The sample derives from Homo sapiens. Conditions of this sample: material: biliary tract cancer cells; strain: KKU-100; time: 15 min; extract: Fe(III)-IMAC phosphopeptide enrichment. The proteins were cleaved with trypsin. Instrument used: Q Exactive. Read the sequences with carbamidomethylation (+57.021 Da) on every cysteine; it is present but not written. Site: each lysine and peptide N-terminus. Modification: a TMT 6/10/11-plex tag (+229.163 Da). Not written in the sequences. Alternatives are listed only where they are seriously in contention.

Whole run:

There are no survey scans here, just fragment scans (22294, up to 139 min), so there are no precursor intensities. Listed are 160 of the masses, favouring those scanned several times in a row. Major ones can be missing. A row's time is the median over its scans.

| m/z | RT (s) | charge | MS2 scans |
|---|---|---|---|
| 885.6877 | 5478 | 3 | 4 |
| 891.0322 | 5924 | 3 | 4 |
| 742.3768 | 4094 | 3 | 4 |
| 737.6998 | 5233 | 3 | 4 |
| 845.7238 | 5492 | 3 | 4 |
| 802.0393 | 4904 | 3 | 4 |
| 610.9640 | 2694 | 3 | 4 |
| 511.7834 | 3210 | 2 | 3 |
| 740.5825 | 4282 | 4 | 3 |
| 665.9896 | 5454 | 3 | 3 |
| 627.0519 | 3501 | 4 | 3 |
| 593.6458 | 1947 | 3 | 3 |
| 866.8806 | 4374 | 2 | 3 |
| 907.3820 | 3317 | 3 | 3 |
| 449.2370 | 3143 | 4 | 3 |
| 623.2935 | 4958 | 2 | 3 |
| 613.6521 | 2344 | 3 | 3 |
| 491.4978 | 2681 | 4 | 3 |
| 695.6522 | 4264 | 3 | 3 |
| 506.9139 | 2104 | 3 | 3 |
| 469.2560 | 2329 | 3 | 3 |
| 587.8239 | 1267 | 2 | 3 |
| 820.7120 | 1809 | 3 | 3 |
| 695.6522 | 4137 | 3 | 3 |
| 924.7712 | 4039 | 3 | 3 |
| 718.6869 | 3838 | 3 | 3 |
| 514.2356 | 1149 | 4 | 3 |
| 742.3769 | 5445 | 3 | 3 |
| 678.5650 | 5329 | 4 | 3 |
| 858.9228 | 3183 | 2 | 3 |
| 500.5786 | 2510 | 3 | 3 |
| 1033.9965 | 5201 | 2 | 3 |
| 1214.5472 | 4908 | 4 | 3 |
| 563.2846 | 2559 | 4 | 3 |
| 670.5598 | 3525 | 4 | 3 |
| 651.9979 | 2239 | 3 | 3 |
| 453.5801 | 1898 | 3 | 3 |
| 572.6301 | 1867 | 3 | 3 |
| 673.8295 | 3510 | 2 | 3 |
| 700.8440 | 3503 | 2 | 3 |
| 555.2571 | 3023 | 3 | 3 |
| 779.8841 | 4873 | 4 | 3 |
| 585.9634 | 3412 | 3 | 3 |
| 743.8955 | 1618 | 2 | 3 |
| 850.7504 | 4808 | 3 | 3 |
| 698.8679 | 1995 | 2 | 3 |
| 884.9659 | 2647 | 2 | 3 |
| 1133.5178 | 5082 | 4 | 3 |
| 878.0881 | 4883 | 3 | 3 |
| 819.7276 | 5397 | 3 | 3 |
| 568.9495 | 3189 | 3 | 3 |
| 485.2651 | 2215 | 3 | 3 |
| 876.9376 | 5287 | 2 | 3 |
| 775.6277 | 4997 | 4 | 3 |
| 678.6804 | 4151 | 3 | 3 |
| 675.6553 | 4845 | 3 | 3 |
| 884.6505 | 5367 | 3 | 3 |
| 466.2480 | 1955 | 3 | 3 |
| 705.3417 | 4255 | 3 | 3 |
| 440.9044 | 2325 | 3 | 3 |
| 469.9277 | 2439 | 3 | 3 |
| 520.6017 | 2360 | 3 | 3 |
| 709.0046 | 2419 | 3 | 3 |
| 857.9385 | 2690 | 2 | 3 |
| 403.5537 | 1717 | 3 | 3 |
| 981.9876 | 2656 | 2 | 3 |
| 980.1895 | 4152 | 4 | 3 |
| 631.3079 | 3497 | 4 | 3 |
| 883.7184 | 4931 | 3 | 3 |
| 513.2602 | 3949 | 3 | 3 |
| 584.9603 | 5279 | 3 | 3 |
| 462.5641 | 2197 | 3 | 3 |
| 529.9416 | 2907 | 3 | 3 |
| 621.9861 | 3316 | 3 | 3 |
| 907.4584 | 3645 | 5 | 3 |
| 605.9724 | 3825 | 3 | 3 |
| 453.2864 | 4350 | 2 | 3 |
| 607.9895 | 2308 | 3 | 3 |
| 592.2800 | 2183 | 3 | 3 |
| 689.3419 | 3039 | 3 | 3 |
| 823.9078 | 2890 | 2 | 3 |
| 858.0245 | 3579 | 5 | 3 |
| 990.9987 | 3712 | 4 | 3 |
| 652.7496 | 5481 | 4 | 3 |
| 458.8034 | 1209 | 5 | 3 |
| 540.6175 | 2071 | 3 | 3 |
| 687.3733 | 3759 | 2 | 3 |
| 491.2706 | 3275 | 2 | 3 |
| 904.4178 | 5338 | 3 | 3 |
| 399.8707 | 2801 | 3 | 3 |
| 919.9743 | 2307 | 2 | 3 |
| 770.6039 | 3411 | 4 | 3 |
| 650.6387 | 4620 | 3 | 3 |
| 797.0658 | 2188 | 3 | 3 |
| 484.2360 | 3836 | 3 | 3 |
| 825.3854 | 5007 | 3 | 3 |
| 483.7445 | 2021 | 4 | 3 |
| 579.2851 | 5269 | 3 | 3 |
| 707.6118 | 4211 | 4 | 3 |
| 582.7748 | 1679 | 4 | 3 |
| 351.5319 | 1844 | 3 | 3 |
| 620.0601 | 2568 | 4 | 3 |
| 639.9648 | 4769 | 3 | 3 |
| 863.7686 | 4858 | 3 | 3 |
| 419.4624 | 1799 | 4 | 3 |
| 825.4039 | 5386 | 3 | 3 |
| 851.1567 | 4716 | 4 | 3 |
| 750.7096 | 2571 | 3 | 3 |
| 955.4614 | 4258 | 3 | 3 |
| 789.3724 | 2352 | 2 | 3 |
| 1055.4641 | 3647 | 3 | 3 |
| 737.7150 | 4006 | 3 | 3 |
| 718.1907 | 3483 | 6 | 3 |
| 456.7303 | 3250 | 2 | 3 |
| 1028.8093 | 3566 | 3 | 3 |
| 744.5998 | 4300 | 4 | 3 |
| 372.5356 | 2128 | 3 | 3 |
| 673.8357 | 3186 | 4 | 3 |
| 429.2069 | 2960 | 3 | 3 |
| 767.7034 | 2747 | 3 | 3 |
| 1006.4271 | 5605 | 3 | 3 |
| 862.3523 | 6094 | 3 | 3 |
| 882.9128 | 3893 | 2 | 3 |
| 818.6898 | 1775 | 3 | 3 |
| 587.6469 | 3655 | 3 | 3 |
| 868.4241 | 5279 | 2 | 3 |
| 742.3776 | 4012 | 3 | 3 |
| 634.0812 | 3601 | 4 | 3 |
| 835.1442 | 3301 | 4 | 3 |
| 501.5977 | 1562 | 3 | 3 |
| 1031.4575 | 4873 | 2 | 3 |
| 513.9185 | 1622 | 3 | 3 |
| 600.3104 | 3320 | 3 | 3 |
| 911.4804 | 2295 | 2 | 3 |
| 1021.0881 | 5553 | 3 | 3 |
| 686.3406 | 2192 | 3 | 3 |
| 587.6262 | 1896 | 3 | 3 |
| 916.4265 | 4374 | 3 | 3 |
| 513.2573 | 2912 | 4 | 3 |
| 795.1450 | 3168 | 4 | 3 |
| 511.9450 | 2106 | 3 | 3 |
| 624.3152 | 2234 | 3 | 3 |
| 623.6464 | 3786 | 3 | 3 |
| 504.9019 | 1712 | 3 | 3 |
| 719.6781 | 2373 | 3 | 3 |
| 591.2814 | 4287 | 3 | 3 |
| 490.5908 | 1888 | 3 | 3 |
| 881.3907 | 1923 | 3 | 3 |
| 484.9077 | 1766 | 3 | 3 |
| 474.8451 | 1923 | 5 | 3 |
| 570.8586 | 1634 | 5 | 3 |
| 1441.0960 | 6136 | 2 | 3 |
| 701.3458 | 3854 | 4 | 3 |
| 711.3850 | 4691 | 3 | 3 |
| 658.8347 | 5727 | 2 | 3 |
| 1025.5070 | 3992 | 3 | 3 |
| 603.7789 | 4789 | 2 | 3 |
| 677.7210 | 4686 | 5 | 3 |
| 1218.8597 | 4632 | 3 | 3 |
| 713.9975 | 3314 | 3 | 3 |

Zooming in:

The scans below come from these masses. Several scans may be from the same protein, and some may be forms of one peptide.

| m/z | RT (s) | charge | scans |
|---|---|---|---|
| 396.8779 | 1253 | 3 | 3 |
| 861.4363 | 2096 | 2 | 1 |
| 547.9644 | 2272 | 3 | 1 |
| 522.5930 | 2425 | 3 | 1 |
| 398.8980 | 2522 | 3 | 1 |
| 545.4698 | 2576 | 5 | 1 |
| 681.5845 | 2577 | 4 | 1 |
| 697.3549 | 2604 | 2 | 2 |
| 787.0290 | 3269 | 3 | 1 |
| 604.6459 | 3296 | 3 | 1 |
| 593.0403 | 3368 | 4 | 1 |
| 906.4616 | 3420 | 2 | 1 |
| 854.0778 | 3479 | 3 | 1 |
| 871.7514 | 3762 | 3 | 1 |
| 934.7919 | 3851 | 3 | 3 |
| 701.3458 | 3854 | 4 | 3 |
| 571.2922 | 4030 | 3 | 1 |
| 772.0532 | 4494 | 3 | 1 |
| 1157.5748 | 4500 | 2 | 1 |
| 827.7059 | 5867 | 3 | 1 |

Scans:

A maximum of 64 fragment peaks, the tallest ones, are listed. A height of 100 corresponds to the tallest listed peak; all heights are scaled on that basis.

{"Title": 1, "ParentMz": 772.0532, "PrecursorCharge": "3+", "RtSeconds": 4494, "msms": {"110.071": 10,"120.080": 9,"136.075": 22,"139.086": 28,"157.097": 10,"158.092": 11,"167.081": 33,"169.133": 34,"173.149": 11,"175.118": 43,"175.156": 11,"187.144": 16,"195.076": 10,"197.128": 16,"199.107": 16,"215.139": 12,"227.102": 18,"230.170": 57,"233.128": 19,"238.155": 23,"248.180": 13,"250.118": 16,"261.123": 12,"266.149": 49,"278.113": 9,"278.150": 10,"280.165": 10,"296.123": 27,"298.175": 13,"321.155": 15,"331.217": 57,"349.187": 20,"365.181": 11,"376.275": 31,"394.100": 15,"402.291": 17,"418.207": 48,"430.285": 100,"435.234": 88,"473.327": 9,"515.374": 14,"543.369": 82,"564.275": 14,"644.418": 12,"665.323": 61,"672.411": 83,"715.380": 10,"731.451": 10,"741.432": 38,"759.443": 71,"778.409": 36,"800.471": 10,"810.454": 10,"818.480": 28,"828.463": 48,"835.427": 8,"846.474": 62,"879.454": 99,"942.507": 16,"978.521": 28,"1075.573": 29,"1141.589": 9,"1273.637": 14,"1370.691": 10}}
Call: TVIESSPES[Phospho]PVTITEPYR
Conf.: near certain
Not ruled out: none in contention
From: Gem-associated protein 5 (GEMIN5, Q8TEQ6)
Ion assignments: {"Y immonium": 136.075, "y1-NH3": 158.092, "internal PV-CO": 169.133, "y1": 175.118, "internal TI-CO": 187.144, "internal PV": 197.128, "internal PE-CO": 199.107, "internal TI": 215.139, "internal PE": 227.102, "whole tag": 230.170, "internal PY-CO": 233.128, "internal PY": 261.123, "internal PVT-H2O": 280.165, "internal PVT": 298.175, "y2-NH3": 321.155, "b1": 331.217, "internal PES[Phospho]": 394.100, "a2": 402.291, "y3-NH3": 418.207, "b2": 430.285, "y3": 435.234, "a3": 515.374, "b3": 543.369, "y4": 564.275, "a4": 644.418, "y5": 665.323, "b4": 672.411, "a5": 731.451, "b5-H2O": 741.432, "b5": 759.443, "y6": 778.409, "a6": 818.480, "b6-H2O": 828.463, "b6": 846.474, "y7": 879.454, "y8": 978.521, "y9": 1075.573, "b9-H3PO4": 1141.589, "y11-H3PO4": 1273.637, "y12-H3PO4": 1370.691}

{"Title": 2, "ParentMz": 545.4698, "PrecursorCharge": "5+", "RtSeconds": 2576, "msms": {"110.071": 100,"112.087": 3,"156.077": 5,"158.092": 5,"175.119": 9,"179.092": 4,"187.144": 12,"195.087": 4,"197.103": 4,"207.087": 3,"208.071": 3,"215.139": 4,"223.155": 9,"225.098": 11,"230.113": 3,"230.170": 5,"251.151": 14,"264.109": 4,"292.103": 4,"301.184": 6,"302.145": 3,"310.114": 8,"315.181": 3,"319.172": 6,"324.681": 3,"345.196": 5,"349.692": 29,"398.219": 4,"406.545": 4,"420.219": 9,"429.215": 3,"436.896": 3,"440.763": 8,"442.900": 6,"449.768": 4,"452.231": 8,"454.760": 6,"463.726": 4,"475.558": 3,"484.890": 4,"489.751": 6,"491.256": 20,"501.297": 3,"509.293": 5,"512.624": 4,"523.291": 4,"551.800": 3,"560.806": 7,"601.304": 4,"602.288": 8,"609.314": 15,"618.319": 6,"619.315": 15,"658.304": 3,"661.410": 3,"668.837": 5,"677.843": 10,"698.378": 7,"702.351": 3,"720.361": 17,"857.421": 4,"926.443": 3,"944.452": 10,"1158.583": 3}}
Call: DRQS[Phospho]PLHGN[Deamidated]HITISHTQATGSR
Conf.: very likely
Not ruled out: none in contention
From: Glucocorticoid-induced transcript 1 protein (GLCCI1, Q86VQ1)
Ion assignments: {"H immonium": 110.071, "R-NH3 immonium": 112.087, "y1-NH3": 158.092, "y1": 175.119, "internal IT-CO": 187.144, "internal HG": 195.087, "internal SH-CO": 197.103, "internal SH-H2O": 207.087, "internal IT": 215.139, "internal SH": 225.098, "internal TQ": 230.113, "whole tag": 230.170, "b2^2": 251.151, "y3-NH3": 302.145, "internal HGN[Deamidated]": 310.114, "b3^2": 315.181, "y3": 319.172, "b1": 345.196, "b4-H3PO4^2": 349.692, "b5-H3PO4^2": 398.219, "y4": 420.219, "y8^2": 429.215, "b6-H3PO4^2": 454.760, "y9-H2O^2": 463.726, "b10^3": 484.890, "y5": 491.256, "b2": 501.297, "b7-H3PO4^2": 523.291, "b8-H3PO4^2": 551.800, "y6-H2O": 601.304, "y6-NH3": 602.288, "b9-H3PO4^2": 609.314, "y6": 619.315, "b9^2": 658.304, "b10-H3PO4^2": 677.843, "b4-H3PO4": 698.378, "y7": 720.361, "y8": 857.421, "y9-H2O": 926.443, "y9": 944.452, "y11": 1158.583}

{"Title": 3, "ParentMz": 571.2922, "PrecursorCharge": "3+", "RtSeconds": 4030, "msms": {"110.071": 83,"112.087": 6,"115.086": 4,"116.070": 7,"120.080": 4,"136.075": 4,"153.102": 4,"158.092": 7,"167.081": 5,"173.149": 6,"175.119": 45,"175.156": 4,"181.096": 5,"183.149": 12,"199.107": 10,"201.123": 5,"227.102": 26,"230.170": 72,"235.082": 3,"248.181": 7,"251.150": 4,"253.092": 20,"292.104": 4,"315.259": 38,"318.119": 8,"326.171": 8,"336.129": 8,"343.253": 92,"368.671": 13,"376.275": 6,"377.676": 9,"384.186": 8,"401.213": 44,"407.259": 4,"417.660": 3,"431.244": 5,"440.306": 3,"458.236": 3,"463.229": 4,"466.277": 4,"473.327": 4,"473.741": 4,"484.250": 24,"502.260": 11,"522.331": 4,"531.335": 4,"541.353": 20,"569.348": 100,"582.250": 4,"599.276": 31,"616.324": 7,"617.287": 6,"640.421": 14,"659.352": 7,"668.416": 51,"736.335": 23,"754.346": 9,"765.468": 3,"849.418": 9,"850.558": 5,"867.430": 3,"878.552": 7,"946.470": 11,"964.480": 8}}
Call: IPEVPLHDT[Phospho]PER
Conf.: near certain
Not ruled out: none in contention
From: Structure-specific endonuclease subunit EME1 (EME1, Q96AY2)
Ion assignments: {"H immonium": 110.071, "R-NH3 immonium": 112.087, "y1-NH3": 158.092, "y1": 175.119, "internal PE-CO": 199.107, "internal PE": 227.102, "whole tag": 230.170, "internal LH": 251.150, "internal HD": 253.092, "a1": 315.259, "internal PEV": 326.171, "b1": 343.253, "y6-H3PO4^2": 368.671, "y3-NH3": 384.186, "y3": 401.213, "y6^2": 417.660, "b2": 440.306, "internal PLHD": 463.229, "y8-H3PO4^2": 473.741, "y4-H3PO4": 484.250, "a3": 541.353, "b3": 569.348, "y5-H3PO4": 599.276, "a4": 640.421, "b4": 668.416, "y6-H3PO4": 736.335, "b5": 765.468, "y7-H3PO4": 849.418, "a6": 850.558, "b6": 878.552, "y8-H3PO4": 946.470}

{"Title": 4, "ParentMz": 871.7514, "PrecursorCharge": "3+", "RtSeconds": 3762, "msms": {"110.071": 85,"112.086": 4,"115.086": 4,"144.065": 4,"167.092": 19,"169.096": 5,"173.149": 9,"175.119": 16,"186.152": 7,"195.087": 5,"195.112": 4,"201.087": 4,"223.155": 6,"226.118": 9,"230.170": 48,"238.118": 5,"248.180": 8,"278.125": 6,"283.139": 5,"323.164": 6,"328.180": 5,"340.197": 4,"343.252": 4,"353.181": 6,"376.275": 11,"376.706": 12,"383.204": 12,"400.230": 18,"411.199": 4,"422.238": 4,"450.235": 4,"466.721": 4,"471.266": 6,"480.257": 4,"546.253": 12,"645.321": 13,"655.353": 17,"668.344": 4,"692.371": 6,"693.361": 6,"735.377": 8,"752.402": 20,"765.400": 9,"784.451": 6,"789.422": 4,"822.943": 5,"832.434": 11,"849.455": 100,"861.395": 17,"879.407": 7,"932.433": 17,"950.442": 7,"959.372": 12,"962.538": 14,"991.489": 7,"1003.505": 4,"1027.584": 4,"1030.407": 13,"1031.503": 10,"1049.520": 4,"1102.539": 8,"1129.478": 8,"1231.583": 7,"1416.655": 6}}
Call: S[Phospho]CSVTDAVAEQGHLPPPSAPAGR
Conf.: likely
Not ruled out: SCS[Phospho]VTDAVAEQGHLPPPSAPAGR [long shot]
From: E3 ubiquitin-protein ligase NEDD4-like (NEDD4L, Q96PU5)
Ion assignments (best match): {"H immonium": 110.071, "R-NH3 immonium": 112.086, "internal GH-CO": 167.092, "internal AP": 169.096, "y1": 175.119, "internal GH": 195.087, "internal PP": 195.112, "internal AE": 201.087, "internal PAG": 226.118, "whole tag": 230.170, "y7^2": 328.180, "internal PPSA": 353.181, "y8^2": 376.706, "y4-NH3": 383.204, "y4": 400.230, "internal PPPSA": 450.235, "y5": 471.266, "b3-H3PO4": 546.253, "b4-H3PO4": 645.321, "y7": 655.353, "y8-NH3": 735.377, "y8": 752.402, "y9-NH3": 832.434, "y9": 849.455, "b6-H3PO4": 861.395, "b7-H3PO4": 932.433, "b6": 959.372, "y10": 962.538, "b7": 1030.407, "b8-H3PO4": 1031.503, "b9-H3PO4": 1102.539, "b8": 1129.478, "b10-H3PO4": 1231.583, "b12-H3PO4": 1416.655}

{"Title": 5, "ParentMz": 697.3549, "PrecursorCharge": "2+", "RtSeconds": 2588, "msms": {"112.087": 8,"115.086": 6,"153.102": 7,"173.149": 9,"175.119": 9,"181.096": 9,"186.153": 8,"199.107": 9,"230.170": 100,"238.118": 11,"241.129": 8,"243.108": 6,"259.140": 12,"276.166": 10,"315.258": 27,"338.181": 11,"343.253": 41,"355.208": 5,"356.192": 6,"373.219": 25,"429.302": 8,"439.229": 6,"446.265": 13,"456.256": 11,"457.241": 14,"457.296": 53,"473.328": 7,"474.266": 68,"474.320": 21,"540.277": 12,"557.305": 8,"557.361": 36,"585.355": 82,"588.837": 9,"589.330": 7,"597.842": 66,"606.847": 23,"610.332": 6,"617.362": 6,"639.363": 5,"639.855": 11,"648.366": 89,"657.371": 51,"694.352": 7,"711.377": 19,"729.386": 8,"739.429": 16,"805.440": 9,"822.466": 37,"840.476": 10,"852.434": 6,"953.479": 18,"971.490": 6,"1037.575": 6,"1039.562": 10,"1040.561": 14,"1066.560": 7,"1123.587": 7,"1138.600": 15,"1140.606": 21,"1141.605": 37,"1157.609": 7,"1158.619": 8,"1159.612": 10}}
Call: LNQPGT[Phospho]PTRT
Conf.: near certain
Not ruled out: none in contention
From: Dual specificity mitogen-activated protein kinase kinase 2 (MAP2K2, P36507)
Ion assignments: {"R-NH3 immonium": 112.087, "internal PT-H2O": 181.096, "internal PT": 199.107, "whole tag": 230.170, "internal NQ": 243.108, "y2-NH3": 259.140, "y2": 276.166, "a1": 315.258, "b1": 343.253, "internal PTR": 355.208, "y7-H3PO4^2": 356.192, "a2": 429.302, "y4-H2O": 456.256, "y4-NH3": 457.241, "b2": 457.296, "y4": 474.266, "y5-H3PO4": 557.305, "a3": 557.361, "b3": 585.355, "b9-H3PO4^2": 588.837, "prec-H3PO4^2": 648.366, "y7-H3PO4": 711.377, "b5": 739.429, "b6-H3PO4": 822.466, "y9-H3PO4": 953.479}

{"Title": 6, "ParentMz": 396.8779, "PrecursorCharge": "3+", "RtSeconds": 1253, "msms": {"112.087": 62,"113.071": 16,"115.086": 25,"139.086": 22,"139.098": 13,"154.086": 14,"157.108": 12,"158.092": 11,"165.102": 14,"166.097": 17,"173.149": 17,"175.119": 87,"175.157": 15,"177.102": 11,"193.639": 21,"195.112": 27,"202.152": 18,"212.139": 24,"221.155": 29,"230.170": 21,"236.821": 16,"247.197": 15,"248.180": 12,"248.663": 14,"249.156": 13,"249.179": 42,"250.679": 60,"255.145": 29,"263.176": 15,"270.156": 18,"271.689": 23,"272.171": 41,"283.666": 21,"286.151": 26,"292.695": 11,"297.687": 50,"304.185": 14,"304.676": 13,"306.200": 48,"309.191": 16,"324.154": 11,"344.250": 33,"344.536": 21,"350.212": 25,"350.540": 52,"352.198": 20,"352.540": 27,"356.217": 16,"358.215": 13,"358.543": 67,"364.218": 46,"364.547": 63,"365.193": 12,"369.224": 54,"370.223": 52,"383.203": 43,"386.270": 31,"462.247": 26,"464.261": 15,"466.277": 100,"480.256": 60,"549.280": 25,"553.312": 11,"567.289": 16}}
Call: no peptide assigned

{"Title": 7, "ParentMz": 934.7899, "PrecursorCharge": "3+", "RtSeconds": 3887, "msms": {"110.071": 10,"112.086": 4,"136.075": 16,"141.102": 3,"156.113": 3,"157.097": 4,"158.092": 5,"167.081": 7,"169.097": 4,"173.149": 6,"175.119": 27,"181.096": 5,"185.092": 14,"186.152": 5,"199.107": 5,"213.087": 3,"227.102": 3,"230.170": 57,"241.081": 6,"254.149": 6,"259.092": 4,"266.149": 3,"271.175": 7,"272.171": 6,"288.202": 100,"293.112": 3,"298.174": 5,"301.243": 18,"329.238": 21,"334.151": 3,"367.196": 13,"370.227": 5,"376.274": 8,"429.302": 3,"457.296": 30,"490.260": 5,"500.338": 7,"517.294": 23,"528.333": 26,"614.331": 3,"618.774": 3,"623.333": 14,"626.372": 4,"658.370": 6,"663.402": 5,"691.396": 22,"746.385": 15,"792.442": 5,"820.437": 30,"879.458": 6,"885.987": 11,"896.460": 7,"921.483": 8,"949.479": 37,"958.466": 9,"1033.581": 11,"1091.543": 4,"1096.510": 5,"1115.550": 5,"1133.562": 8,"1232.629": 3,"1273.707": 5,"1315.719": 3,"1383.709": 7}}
Call: VQAYEEPSVAS[Phospho]SPN[Deamidated]GKESDLR
Conf.: very likely
Not ruled out: none in contention
From: Ribonucleases P/MRP protein subunit POP1 (POP1, Q99575)
Ion assignments: {"R-NH3 immonium": 112.086, "Y immonium": 136.075, "internal PS-CO": 157.097, "y1-NH3": 158.092, "internal PS-H2O": 167.081, "y1": 175.119, "internal PS": 185.092, "internal EP-CO": 199.107, "internal PN[Deamidated]": 213.087, "internal EP": 227.102, "whole tag": 230.170, "internal EE-H2O": 241.081, "internal EE": 259.092, "y2-NH3": 271.175, "y2": 288.202, "internal YE": 293.112, "a1": 301.243, "b1": 329.238, "a2": 429.302, "b2": 457.296, "y4": 490.260, "a3": 500.338, "y7^2": 517.294, "b3": 528.333, "y9-H2O^2": 614.331, "y9^2": 623.333, "a4": 663.402, "b4": 691.396, "a5": 792.442, "b5": 820.437, "a6": 921.483, "b6": 949.479, "y7": 1033.581, "b8-H2O": 1115.550, "b8": 1133.562, "b9": 1232.629}

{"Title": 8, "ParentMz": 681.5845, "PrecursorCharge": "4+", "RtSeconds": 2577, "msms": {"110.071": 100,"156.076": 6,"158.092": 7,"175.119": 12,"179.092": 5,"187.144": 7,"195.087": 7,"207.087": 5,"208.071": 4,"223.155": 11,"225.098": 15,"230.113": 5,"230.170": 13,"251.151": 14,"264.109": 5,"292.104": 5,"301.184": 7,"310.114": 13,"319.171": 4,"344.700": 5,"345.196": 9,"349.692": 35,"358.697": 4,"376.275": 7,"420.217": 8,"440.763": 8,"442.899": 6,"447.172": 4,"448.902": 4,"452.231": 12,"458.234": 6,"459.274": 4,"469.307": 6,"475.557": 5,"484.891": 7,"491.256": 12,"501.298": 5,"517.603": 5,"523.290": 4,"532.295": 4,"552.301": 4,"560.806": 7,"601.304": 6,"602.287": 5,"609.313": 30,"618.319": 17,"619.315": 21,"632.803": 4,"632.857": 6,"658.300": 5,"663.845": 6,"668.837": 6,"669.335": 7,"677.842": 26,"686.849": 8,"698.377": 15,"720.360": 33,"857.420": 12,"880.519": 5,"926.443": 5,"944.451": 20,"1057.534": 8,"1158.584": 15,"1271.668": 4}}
The same neutral mass as scan 2, at another charge and at about the same time. A modification may sit on another residue here, which would move the fragments between the two sites. The peaks in common include scan 2's y1, y3, y4, y5, y6, y7, y8 and y9.
Call: DRQSPLHGN[Deamidated]HIT[Phospho]ISHTQATGSR
Conf.: likely
Not ruled out: DRQS[Phospho]PLHGNHITISHTQATGSR as its M+1 isotope [long shot]
From: Glucocorticoid-induced transcript 1 protein (GLCCI1, Q86VQ1)
Ion assignments (best match): {"H immonium": 110.071, "y1-NH3": 158.092, "y1": 175.119, "internal HG": 195.087, "internal SH-H2O": 207.087, "internal SH": 225.098, "internal TQ": 230.113, "whole tag": 230.170, "b2^2": 251.151, "internal HGN[Deamidated]": 310.114, "y3": 319.171, "b1": 345.196, "b4-H2O^2": 349.692, "b4^2": 358.697, "y4": 420.217, "internal HGN[Deamidated]H": 447.172, "b10^3": 458.234, "y5": 491.256, "b2": 501.298, "b7-H2O^2": 523.290, "b7^2": 532.295, "b8^2": 560.806, "y6-H2O": 601.304, "y6-NH3": 602.287, "b9-H2O^2": 609.313, "b9^2": 618.319, "y6": 619.315, "b10-H2O^2": 677.842, "b10^2": 686.849, "b4-H2O": 698.377, "y7": 720.360, "y8": 857.420, "y9-H2O": 926.443, "y9": 944.451, "y10": 1057.534}

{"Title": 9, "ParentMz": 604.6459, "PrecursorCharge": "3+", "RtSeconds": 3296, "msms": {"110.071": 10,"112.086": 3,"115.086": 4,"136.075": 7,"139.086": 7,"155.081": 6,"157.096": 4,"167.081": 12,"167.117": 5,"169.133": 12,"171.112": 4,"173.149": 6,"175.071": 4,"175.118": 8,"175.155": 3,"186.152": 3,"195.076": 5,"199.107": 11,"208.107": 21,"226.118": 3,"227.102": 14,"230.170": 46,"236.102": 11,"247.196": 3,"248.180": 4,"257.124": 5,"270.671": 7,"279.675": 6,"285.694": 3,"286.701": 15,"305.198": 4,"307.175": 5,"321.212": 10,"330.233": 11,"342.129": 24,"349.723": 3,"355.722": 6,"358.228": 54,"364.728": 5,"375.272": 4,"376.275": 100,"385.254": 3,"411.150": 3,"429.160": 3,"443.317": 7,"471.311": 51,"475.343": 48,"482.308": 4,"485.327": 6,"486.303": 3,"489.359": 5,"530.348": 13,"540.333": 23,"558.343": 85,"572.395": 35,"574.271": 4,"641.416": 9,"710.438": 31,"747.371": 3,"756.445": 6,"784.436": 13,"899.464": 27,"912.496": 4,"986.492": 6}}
Call: QLSPEDSSS[Phospho]PVK
Conf.: near certain
Not ruled out: none in contention
From: Structure-specific endonuclease subunit EME1 (EME1, Q96AY2)
Ion assignments: {"internal SS": 175.071, "internal PE-CO": 199.107, "internal PE": 227.102, "whole tag": 230.170, "y3^2": 286.701, "y4-H3PO4^2": 321.212, "a1": 330.233, "internal PED": 342.129, "b1": 358.228, "y5-H3PO4^2": 364.728, "y1": 376.275, "internal SPED": 429.160, "a2": 443.317, "b2": 471.311, "y2": 475.343, "a3": 530.348, "b3-H2O": 540.333, "b3": 558.343, "y3": 572.395, "y4-H3PO4": 641.416, "a5": 756.445, "b5": 784.436, "b6": 899.464, "b7": 986.492}

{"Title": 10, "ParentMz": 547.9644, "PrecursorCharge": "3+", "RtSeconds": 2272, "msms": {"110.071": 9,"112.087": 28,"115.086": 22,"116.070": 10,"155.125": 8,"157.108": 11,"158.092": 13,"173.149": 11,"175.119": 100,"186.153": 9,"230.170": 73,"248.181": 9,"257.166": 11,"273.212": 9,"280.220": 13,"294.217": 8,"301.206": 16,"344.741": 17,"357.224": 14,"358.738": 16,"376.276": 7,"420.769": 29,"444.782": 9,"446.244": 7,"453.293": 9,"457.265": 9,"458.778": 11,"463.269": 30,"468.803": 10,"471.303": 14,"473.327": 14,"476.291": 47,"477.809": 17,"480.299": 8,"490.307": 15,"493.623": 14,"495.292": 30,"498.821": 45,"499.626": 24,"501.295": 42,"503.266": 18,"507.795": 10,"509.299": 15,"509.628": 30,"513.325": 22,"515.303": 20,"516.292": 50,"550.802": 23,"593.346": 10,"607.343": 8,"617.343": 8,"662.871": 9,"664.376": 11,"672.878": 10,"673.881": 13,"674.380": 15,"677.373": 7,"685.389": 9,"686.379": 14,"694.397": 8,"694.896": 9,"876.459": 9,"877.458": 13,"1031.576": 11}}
Call: KEAEDS[Phospho]LRR
Conf.: near certain
Not ruled out: none in contention
From: Asparagine--tRNA ligase, cytoplasmic (NARS1, O43776)
Ion assignments: {"R-NH3 immonium": 112.087, "y1-H2O": 157.108, "y1-NH3": 158.092, "y1": 175.119, "whole tag": 230.170, "y4-H3PO4^2": 257.166, "b1^2": 294.217, "b2^2": 358.738, "b4^2": 458.778, "y4-H3PO4": 513.325, "prec-H3PO4^3": 515.303, "b5^2": 516.292, "b6-H3PO4^2": 550.802, "b7-H3PO4^2": 607.343, "b8-H3PO4^2": 685.389, "b5": 1031.576}

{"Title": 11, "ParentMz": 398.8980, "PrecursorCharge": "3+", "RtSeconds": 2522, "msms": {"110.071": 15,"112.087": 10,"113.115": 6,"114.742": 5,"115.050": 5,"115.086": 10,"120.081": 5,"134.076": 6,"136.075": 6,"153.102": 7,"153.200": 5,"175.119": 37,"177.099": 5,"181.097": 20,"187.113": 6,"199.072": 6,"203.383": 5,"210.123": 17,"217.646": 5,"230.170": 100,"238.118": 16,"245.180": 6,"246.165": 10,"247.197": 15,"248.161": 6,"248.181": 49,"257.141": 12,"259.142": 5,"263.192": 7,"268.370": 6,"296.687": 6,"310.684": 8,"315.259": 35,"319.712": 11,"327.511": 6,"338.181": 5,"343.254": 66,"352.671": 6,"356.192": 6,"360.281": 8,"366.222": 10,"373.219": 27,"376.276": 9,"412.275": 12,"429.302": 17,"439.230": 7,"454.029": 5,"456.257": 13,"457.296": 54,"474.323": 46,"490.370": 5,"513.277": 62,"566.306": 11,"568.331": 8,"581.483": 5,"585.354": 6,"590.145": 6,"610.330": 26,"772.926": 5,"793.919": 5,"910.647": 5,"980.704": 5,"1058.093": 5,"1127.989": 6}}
Against scan 5, this peptide measures about 199.02 Da lighter. Recurring here: that scan's b1, b2 and b3.
Call: LNQPGT[Dehydrated]PTR
Conf.: very likely
Not ruled out: none in contention
From: Dual specificity mitogen-activated protein kinase kinase 2 (MAP2K2, P36507)
Ion assignments: {"R-NH3 immonium": 112.087, "internal T[Dehydrated]P-CO": 153.102, "y1": 175.119, "internal T[Dehydrated]P": 181.097, "y3^2": 187.113, "whole tag": 230.170, "internal PGT[Dehydrated]": 238.118, "y5^2": 257.141, "y2-NH3": 259.142, "a1": 315.259, "b1": 343.254, "y3-NH3": 356.192, "y3": 373.219, "a2": 429.302, "y4-NH3": 439.230, "y4": 456.257, "b2": 457.296, "y5": 513.277, "b3-NH3": 568.331, "b3": 585.354, "y6": 610.330}

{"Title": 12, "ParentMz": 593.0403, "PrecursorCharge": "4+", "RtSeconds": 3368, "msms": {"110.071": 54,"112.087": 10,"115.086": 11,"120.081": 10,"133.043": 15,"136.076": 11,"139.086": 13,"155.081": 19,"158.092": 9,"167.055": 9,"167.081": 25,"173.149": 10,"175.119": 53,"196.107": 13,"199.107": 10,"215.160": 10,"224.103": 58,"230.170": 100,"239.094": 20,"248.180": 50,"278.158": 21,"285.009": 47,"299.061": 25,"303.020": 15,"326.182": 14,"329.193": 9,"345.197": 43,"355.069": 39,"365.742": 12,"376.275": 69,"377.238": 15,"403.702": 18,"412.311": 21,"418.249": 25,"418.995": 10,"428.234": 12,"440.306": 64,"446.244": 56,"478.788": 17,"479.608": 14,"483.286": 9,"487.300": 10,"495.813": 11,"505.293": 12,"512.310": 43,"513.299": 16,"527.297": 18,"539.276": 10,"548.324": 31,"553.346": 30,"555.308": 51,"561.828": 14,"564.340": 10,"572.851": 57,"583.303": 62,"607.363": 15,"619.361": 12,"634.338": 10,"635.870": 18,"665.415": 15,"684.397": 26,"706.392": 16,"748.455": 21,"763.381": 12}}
Call: DTHPGS[Phospho]PGS[Phospho]PGPALRPLPAR
Conf.: near certain
Not ruled out: none in contention
From: Zinc finger protein 444 (ZNF444, Q8N0Y2)
Ion assignments: {"H immonium": 110.071, "R-NH3 immonium": 112.087, "y1-NH3": 158.092, "y1": 175.119, "whole tag": 230.170, "y3-NH3": 326.182, "b1": 345.197, "b6-H3PO4^2": 403.702, "a2": 418.249, "b2-H2O": 428.234, "b2": 446.244, "y9-NH3^2": 487.300, "y9^2": 495.813, "y5": 553.346, "a3": 555.308, "y11-NH3^2": 564.340, "y11^2": 572.851, "b3": 583.303, "y12-H3PO4^2": 607.363, "y13-H3PO4^2": 635.870, "y14-H3PO4^2": 684.397}

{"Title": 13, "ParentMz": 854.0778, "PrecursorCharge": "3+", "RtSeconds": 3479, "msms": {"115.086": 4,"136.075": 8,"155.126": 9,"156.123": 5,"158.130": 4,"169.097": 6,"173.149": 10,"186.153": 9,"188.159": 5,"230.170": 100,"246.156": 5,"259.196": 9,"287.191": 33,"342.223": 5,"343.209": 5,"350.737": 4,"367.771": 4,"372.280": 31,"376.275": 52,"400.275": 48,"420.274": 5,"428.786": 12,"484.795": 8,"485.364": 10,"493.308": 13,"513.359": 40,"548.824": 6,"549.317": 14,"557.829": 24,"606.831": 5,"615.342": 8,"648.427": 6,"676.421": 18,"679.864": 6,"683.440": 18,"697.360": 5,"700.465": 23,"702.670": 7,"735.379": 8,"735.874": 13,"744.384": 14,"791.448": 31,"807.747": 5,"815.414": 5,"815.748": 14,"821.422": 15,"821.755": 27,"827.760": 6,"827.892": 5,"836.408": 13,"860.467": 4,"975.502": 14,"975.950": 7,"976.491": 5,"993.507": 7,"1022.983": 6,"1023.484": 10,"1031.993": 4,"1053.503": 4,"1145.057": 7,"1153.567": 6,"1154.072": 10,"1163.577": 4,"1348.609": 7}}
Call: GLLYDS[Phospho]DEEDEERPARK
Conf.: very likely
Not ruled out: none in contention
From: DNA replication licensing factor MCM2 (MCM2, P49736)
Ion assignments: {"Y immonium": 136.075, "internal PA": 169.097, "whole tag": 230.170, "a1": 259.196, "b1": 287.191, "y4-NH3^2": 342.223, "y4^2": 350.737, "a2": 372.280, "y1": 376.275, "b2": 400.275, "y5-NH3^2": 420.274, "y5^2": 428.786, "y6-NH3^2": 484.795, "a3": 485.364, "y6^2": 493.308, "b3": 513.359, "y7-H2O^2": 548.824, "y7-NH3^2": 549.317, "y7^2": 557.829, "y8-NH3^2": 606.831, "y8^2": 615.342, "a4": 648.427, "b4": 676.421, "y9^2": 679.864, "y4-NH3": 683.440, "y4": 700.465, "y10-H2O^2": 735.379, "y10-NH3^2": 735.874, "y10^2": 744.384, "b5": 791.448, "prec-H3PO4^3": 821.422, "prec-H3PO4^3+i": 821.755, "y12-H3PO4^2": 836.408, "b6-H3PO4": 860.467, "b7-H3PO4": 975.502, "y15-H3PO4^2": 1031.993, "b10-H3PO4": 1348.609}

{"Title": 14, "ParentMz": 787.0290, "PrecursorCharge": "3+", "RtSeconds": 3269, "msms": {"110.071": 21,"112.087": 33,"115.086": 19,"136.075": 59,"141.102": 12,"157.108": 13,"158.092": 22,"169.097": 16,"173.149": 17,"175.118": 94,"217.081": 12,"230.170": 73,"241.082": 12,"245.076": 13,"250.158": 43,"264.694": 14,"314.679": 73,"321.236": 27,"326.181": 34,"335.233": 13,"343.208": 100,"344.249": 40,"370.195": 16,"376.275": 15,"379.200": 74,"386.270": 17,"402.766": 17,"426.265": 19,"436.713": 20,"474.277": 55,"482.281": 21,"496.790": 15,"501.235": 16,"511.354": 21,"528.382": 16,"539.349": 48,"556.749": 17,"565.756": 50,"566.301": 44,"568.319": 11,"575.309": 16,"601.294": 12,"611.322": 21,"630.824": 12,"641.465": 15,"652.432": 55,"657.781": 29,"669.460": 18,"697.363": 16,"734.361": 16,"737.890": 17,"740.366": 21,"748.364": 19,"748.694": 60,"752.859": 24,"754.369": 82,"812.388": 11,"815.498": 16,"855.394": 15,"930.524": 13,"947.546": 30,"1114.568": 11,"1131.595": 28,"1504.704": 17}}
Call: RGLLYDS[Phospho]DEEDEERPAR
Conf.: near certain
Not ruled out: none in contention
From: DNA replication licensing factor MCM2 (MCM2, P49736)
Ion assignments: {"R-NH3 immonium": 112.087, "Y immonium": 136.075, "internal PA-CO": 141.102, "y1-H2O": 157.108, "y1-NH3": 158.092, "internal PA": 169.097, "y1": 175.118, "internal DE-CO": 217.081, "whole tag": 230.170, "internal DE": 245.076, "y4^2": 250.158, "y5^2": 314.679, "y3-NH3": 326.181, "b4^2": 335.233, "y3": 343.208, "y6-H2O^2": 370.195, "y6^2": 379.200, "b1": 386.270, "b2-NH3": 426.265, "y7^2": 436.713, "b6^2": 474.277, "y4-NH3": 482.281, "y8^2": 501.235, "a3": 528.382, "b3-NH3": 539.349, "y9-H2O^2": 556.749, "y9^2": 565.756, "b8-H3PO4^2": 566.301, "y5-NH3": 611.322, "b9-H3PO4^2": 630.824, "a4": 641.465, "b4-NH3": 652.432, "y11-H3PO4^2": 657.781, "b4": 669.460, "y6-NH3": 740.366, "b11-H3PO4^2": 752.859, "prec-H3PO4^3": 754.369, "b5-NH3": 815.498, "y7-NH3": 855.394, "b6-NH3": 930.524, "b6": 947.546, "b8-H3PO4": 1131.595, "b11-H3PO4": 1504.704}

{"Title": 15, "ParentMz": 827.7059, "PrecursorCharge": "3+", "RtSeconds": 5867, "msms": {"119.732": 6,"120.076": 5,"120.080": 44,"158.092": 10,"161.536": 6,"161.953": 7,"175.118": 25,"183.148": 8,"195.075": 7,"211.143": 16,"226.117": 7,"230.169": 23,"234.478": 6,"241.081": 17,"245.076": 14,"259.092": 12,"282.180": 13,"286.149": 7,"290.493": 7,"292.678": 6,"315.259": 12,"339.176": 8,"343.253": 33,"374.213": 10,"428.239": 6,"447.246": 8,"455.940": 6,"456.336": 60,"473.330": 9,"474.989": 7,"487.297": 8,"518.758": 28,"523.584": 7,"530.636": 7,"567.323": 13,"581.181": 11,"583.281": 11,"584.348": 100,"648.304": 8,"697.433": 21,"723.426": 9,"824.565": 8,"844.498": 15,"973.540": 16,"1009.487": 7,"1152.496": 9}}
Call: LLSS[Phospho]ES[Phospho]EDEEEFIPLAQR
Conf.: toss-up
Not ruled out: LLS[Phospho]S[Phospho]ESEDEEEFIPLAQR [long shot]; LLS[Phospho]SES[Phospho]EDEEEFIPLAQR [long shot]
From: Structure-specific endonuclease subunit EME1 (EME1, Q96AY2)
Ion assignments (best match): {"F immonium": 120.080, "y1-NH3": 158.092, "y1": 175.118, "internal IP-CO": 183.148, "internal IP": 211.143, "whole tag": 230.169, "internal EE-H2O": 241.081, "internal ED": 245.076, "internal EE": 259.092, "internal PLA": 282.180, "y2-NH3": 286.149, "y5^2": 292.678, "a1": 315.259, "b1": 343.253, "y3": 374.213, "b2": 456.336, "y4": 487.297, "y5-NH3": 567.323, "y5": 584.348, "y6": 697.433, "y7": 844.498, "y8": 973.540, "b8-H3PO4": 1152.496}

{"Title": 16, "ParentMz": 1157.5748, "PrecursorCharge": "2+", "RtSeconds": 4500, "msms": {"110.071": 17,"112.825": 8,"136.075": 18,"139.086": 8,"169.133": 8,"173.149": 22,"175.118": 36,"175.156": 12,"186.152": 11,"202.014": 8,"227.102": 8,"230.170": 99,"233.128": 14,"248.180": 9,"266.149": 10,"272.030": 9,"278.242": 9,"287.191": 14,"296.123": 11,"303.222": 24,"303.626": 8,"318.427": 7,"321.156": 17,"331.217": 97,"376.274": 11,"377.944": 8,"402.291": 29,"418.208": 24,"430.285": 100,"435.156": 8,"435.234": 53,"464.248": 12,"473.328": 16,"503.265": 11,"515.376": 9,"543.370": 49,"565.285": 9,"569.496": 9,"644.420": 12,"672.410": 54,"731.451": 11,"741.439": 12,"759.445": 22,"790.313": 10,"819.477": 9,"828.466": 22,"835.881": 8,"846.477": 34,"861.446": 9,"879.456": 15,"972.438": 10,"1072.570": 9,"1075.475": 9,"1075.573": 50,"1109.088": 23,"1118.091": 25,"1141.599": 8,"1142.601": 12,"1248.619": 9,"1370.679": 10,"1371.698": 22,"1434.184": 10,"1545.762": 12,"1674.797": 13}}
Same neutral mass as scan 1, at another charge and at about the same time. Shared peaks include that scan's b3, b4, b5, b6, y1, y3, y7 and y9.
Call: TVIESSPES[Phospho]PVTITEPYR
Conf.: near certain
Not ruled out: none in contention
From: Gem-associated protein 5 (GEMIN5, Q8TEQ6)
Ion assignments: {"Y immonium": 136.075, "y1": 175.118, "internal PE": 227.102, "whole tag": 230.170, "a1": 303.222, "y2-NH3": 321.156, "b1": 331.217, "a2": 402.291, "y3-NH3": 418.208, "b2": 430.285, "y3": 435.234, "a3": 515.376, "b3": 543.370, "a4": 644.420, "b4": 672.410, "a5": 731.451, "b5-H2O": 741.439, "b5": 759.445, "b6-H2O": 828.466, "b6": 846.477, "y7-H2O": 861.446, "y7": 879.456, "b8": 1072.570, "y9": 1075.573, "b9-H3PO4": 1141.599}

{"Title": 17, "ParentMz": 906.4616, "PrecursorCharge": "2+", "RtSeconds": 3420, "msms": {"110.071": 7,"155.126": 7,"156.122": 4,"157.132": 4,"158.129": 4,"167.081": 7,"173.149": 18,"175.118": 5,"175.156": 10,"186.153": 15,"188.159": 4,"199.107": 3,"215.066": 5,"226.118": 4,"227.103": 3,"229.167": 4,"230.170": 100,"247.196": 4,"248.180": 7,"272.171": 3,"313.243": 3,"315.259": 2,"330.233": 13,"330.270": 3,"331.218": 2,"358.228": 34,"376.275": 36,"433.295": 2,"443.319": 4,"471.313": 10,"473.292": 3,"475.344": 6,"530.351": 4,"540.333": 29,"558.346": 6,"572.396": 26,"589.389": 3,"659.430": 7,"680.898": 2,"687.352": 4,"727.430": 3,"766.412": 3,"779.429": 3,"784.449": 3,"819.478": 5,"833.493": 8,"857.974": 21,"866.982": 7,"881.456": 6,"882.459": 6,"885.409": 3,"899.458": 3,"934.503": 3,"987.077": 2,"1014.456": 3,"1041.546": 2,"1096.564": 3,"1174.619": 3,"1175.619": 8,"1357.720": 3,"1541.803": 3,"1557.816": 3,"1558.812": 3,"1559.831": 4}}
The same neutral mass as scan 9, in a different charge state, but 2 min later. A modification may sit on another residue here, which would move the fragments between the two sites. The peaks in common include scan 9's b1, b2, y1, y2 and y3.
Call: QLS[Phospho]PEDSSSPVK
Conf.: very likely
Not ruled out: none in contention
From: Structure-specific endonuclease subunit EME1 (EME1, Q96AY2)
Ion assignments: {"whole tag": 230.170, "a1": 330.233, "b1": 358.228, "y1": 376.275, "a2": 443.319, "b2": 471.313, "y2": 475.344, "b3-H3PO4": 540.333, "y3": 572.396, "y4": 659.430, "y6": 833.493, "b6-H3PO4": 881.456, "y9": 1174.619}

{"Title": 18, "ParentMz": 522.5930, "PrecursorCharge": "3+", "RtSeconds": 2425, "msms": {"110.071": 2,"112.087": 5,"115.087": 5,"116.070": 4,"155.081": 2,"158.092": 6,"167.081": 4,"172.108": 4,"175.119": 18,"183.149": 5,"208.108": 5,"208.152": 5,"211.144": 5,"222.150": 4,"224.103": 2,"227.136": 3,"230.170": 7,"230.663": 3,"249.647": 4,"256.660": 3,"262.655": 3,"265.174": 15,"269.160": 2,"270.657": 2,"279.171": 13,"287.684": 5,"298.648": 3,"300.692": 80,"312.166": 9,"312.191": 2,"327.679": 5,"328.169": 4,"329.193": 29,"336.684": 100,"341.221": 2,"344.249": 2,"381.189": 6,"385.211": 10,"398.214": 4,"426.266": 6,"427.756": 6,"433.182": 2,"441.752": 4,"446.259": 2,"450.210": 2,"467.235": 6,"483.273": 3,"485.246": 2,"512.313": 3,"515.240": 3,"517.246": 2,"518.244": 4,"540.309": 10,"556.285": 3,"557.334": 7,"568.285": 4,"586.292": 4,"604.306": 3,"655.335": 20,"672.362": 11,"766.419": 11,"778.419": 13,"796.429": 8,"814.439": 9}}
Call: RGNDPLTSS[Phospho]PGR
Conf.: likely
Not ruled out: RGNDPLT[Phospho]SSPGR [long shot]; RGNDPLTS[Phospho]SPGR [long shot]
From: DNA replication licensing factor MCM2 (MCM2, P49736)
Ion assignments (best match): {"R-NH3 immonium": 112.087, "internal PG": 155.081, "y1-NH3": 158.092, "y1": 175.119, "internal PL-CO": 183.149, "internal PL": 211.144, "b2^2": 222.150, "whole tag": 230.170, "b3-NH3^2": 270.657, "b3^2": 279.171, "y3-NH3": 312.166, "internal PLT": 312.191, "b4-H2O^2": 327.679, "b4-NH3^2": 328.169, "y3": 329.193, "b4^2": 336.684, "b5^2": 385.211, "y4-H3PO4": 398.214, "b2-NH3": 426.266, "b6^2": 441.752, "b7-H2O^2": 483.273, "y5-H3PO4": 485.246, "b3-NH3": 540.309, "b3": 557.334, "y6-H3PO4": 586.292, "b4-NH3": 655.335, "b4": 672.362, "y8-H3PO4": 796.429}

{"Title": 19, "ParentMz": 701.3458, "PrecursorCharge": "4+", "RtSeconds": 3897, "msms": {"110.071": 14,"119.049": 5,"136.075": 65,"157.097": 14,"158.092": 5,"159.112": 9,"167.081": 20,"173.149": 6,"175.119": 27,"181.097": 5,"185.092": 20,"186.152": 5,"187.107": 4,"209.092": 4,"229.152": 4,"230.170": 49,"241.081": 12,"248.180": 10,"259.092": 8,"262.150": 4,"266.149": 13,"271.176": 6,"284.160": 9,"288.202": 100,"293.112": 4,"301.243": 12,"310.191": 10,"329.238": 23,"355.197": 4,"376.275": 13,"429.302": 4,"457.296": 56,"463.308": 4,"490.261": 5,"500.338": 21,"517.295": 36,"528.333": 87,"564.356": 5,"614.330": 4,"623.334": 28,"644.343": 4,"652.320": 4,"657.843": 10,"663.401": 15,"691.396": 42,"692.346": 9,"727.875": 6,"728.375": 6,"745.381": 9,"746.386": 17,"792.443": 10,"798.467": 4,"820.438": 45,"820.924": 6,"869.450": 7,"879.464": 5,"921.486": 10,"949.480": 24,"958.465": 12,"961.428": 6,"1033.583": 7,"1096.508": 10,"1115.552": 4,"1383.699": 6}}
Same neutral mass as scan 7, at another charge and at about the same time. The peaks in common include scan 7's b5, b6, y1, y2, y4, y7, y7^2 and y9^2.
Call: VQAYEEPSVAS[Phospho]SPN[Deamidated]GKESDLR
Conf.: very likely
Not ruled out: none in contention
From: Ribonucleases P/MRP protein subunit POP1 (POP1, Q99575)
Ion assignments: {"Y immonium": 136.075, "internal PS-CO": 157.097, "y1-NH3": 158.092, "internal SV-CO": 159.112, "internal PS-H2O": 167.081, "y1": 175.119, "internal PS": 185.092, "internal SV": 187.107, "whole tag": 230.170, "internal EE-H2O": 241.081, "internal EE": 259.092, "internal PSV-H2O": 266.149, "y2-NH3": 271.176, "internal PSV": 284.160, "y2": 288.202, "internal YE": 293.112, "a1": 301.243, "b1": 329.238, "internal PSVA": 355.197, "a2": 429.302, "b2": 457.296, "y4": 490.261, "a3": 500.338, "y7^2": 517.295, "b3": 528.333, "y9-H2O^2": 614.330, "y9^2": 623.334, "y10-H2O^2": 657.843, "a4": 663.401, "b4": 691.396, "a5": 792.443, "b5": 820.438, "a6": 921.486, "b6": 949.480, "y7": 1033.583, "b8-H2O": 1115.552}

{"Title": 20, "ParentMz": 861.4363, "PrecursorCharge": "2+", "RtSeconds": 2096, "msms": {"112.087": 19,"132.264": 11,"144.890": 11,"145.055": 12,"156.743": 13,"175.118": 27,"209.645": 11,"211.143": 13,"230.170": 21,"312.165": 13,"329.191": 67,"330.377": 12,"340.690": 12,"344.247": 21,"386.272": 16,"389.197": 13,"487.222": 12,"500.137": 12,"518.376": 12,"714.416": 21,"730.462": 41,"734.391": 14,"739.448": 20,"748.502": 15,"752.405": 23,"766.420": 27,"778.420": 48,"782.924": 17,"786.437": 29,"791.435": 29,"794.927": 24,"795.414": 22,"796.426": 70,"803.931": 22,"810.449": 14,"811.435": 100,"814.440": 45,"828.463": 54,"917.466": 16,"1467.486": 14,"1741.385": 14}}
Call: RRGNDPLTSS[Phospho]PGR
Conf.: likely
Not ruled out: RRGNDPLTS[Phospho]SPGR [long shot]
From: DNA replication licensing factor MCM2 (MCM2, P49736)
Ion assignments (best match): {"R-NH3 immonium": 112.087, "y1": 175.118, "whole tag": 230.170, "y3-NH3": 312.165, "y3": 329.191, "b1": 386.272, "y8-H3PO4": 796.426, "b5-H2O": 810.449, "b5-NH3": 811.435, "b5": 828.463}

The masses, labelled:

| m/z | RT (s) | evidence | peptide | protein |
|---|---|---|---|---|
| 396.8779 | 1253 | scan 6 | no label | - |
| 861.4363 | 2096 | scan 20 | RRGNDPLTSS[Phospho]PGR (site uncertain) | MCM2 |
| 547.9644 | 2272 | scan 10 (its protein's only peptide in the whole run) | KEAEDS[Phospho]LRR | NARS1 (rests on one peptide) |
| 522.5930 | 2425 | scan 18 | RGNDPLTSS[Phospho]PGR (site uncertain) | MCM2 |
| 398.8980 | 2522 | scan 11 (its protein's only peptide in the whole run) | LNQPGT[Dehydrated]PTR | MAP2K2 (rests on one peptide) |
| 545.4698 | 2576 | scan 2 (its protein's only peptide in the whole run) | DRQS[Phospho]PLHGN[Deamidated]HITISHTQATGSR | GLCCI1 (rests on one peptide) |
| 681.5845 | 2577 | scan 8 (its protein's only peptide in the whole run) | DRQSPLHGN[Deamidated]HIT[Phospho]ISHTQATGSR (modification uncertain) | GLCCI1 (rests on one peptide) |
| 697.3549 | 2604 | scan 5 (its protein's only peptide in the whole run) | LNQPGT[Phospho]PTRT | MAP2K2 (rests on one peptide) |
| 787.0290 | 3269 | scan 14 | RGLLYDS[Phospho]DEEDEERPAR | MCM2 |
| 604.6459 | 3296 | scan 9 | QLSPEDSSS[Phospho]PVK | EME1 |
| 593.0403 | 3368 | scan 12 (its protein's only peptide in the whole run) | DTHPGS[Phospho]PGS[Phospho]PGPALRPLPAR | ZNF444 (rests on one peptide) |
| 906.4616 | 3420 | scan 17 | QLS[Phospho]PEDSSSPVK | EME1 |
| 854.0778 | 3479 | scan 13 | GLLYDS[Phospho]DEEDEERPARK | MCM2 |
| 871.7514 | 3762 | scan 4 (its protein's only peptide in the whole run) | S[Phospho]CSVTDAVAEQGHLPPPSAPAGR (site uncertain) | NEDD4L (rests on one peptide) |
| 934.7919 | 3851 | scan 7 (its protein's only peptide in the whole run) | VQAYEEPSVAS[Phospho]SPN[Deamidated]GKESDLR | POP1 (rests on one peptide) |
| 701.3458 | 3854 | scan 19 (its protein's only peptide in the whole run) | VQAYEEPSVAS[Phospho]SPN[Deamidated]GKESDLR | POP1 (rests on one peptide) |
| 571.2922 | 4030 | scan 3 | IPEVPLHDT[Phospho]PER | EME1 |
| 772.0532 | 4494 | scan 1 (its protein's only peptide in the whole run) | TVIESSPES[Phospho]PVTITEPYR | GEMIN5 (rests on one peptide) |
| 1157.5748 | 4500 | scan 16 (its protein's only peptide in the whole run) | TVIESSPES[Phospho]PVTITEPYR | GEMIN5 (rests on one peptide) |
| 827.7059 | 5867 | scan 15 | LLSS[Phospho]ES[Phospho]EDEEEFIPLAQR (site uncertain) | EME1 |

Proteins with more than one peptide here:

- Scans 3, 9, 15 and 17: 3 peptides of Structure-specific endonuclease subunit EME1 (EME1, Q96AY2). These scans cover residues 82-99, 109-120 and 142-153 of its 570 residues.
- Scans 5 and 11: 2 peptides of Dual specificity mitogen-activated protein kinase kinase 2 (MAP2K2, P36507). These scans cover residues 389-398 of its 400 residues.
- Scans 13, 14, 18 and 20: 4 peptides of DNA replication licensing factor MCM2 (MCM2, P49736). These scans cover residues 18-30 and 133-150 of its 904 residues.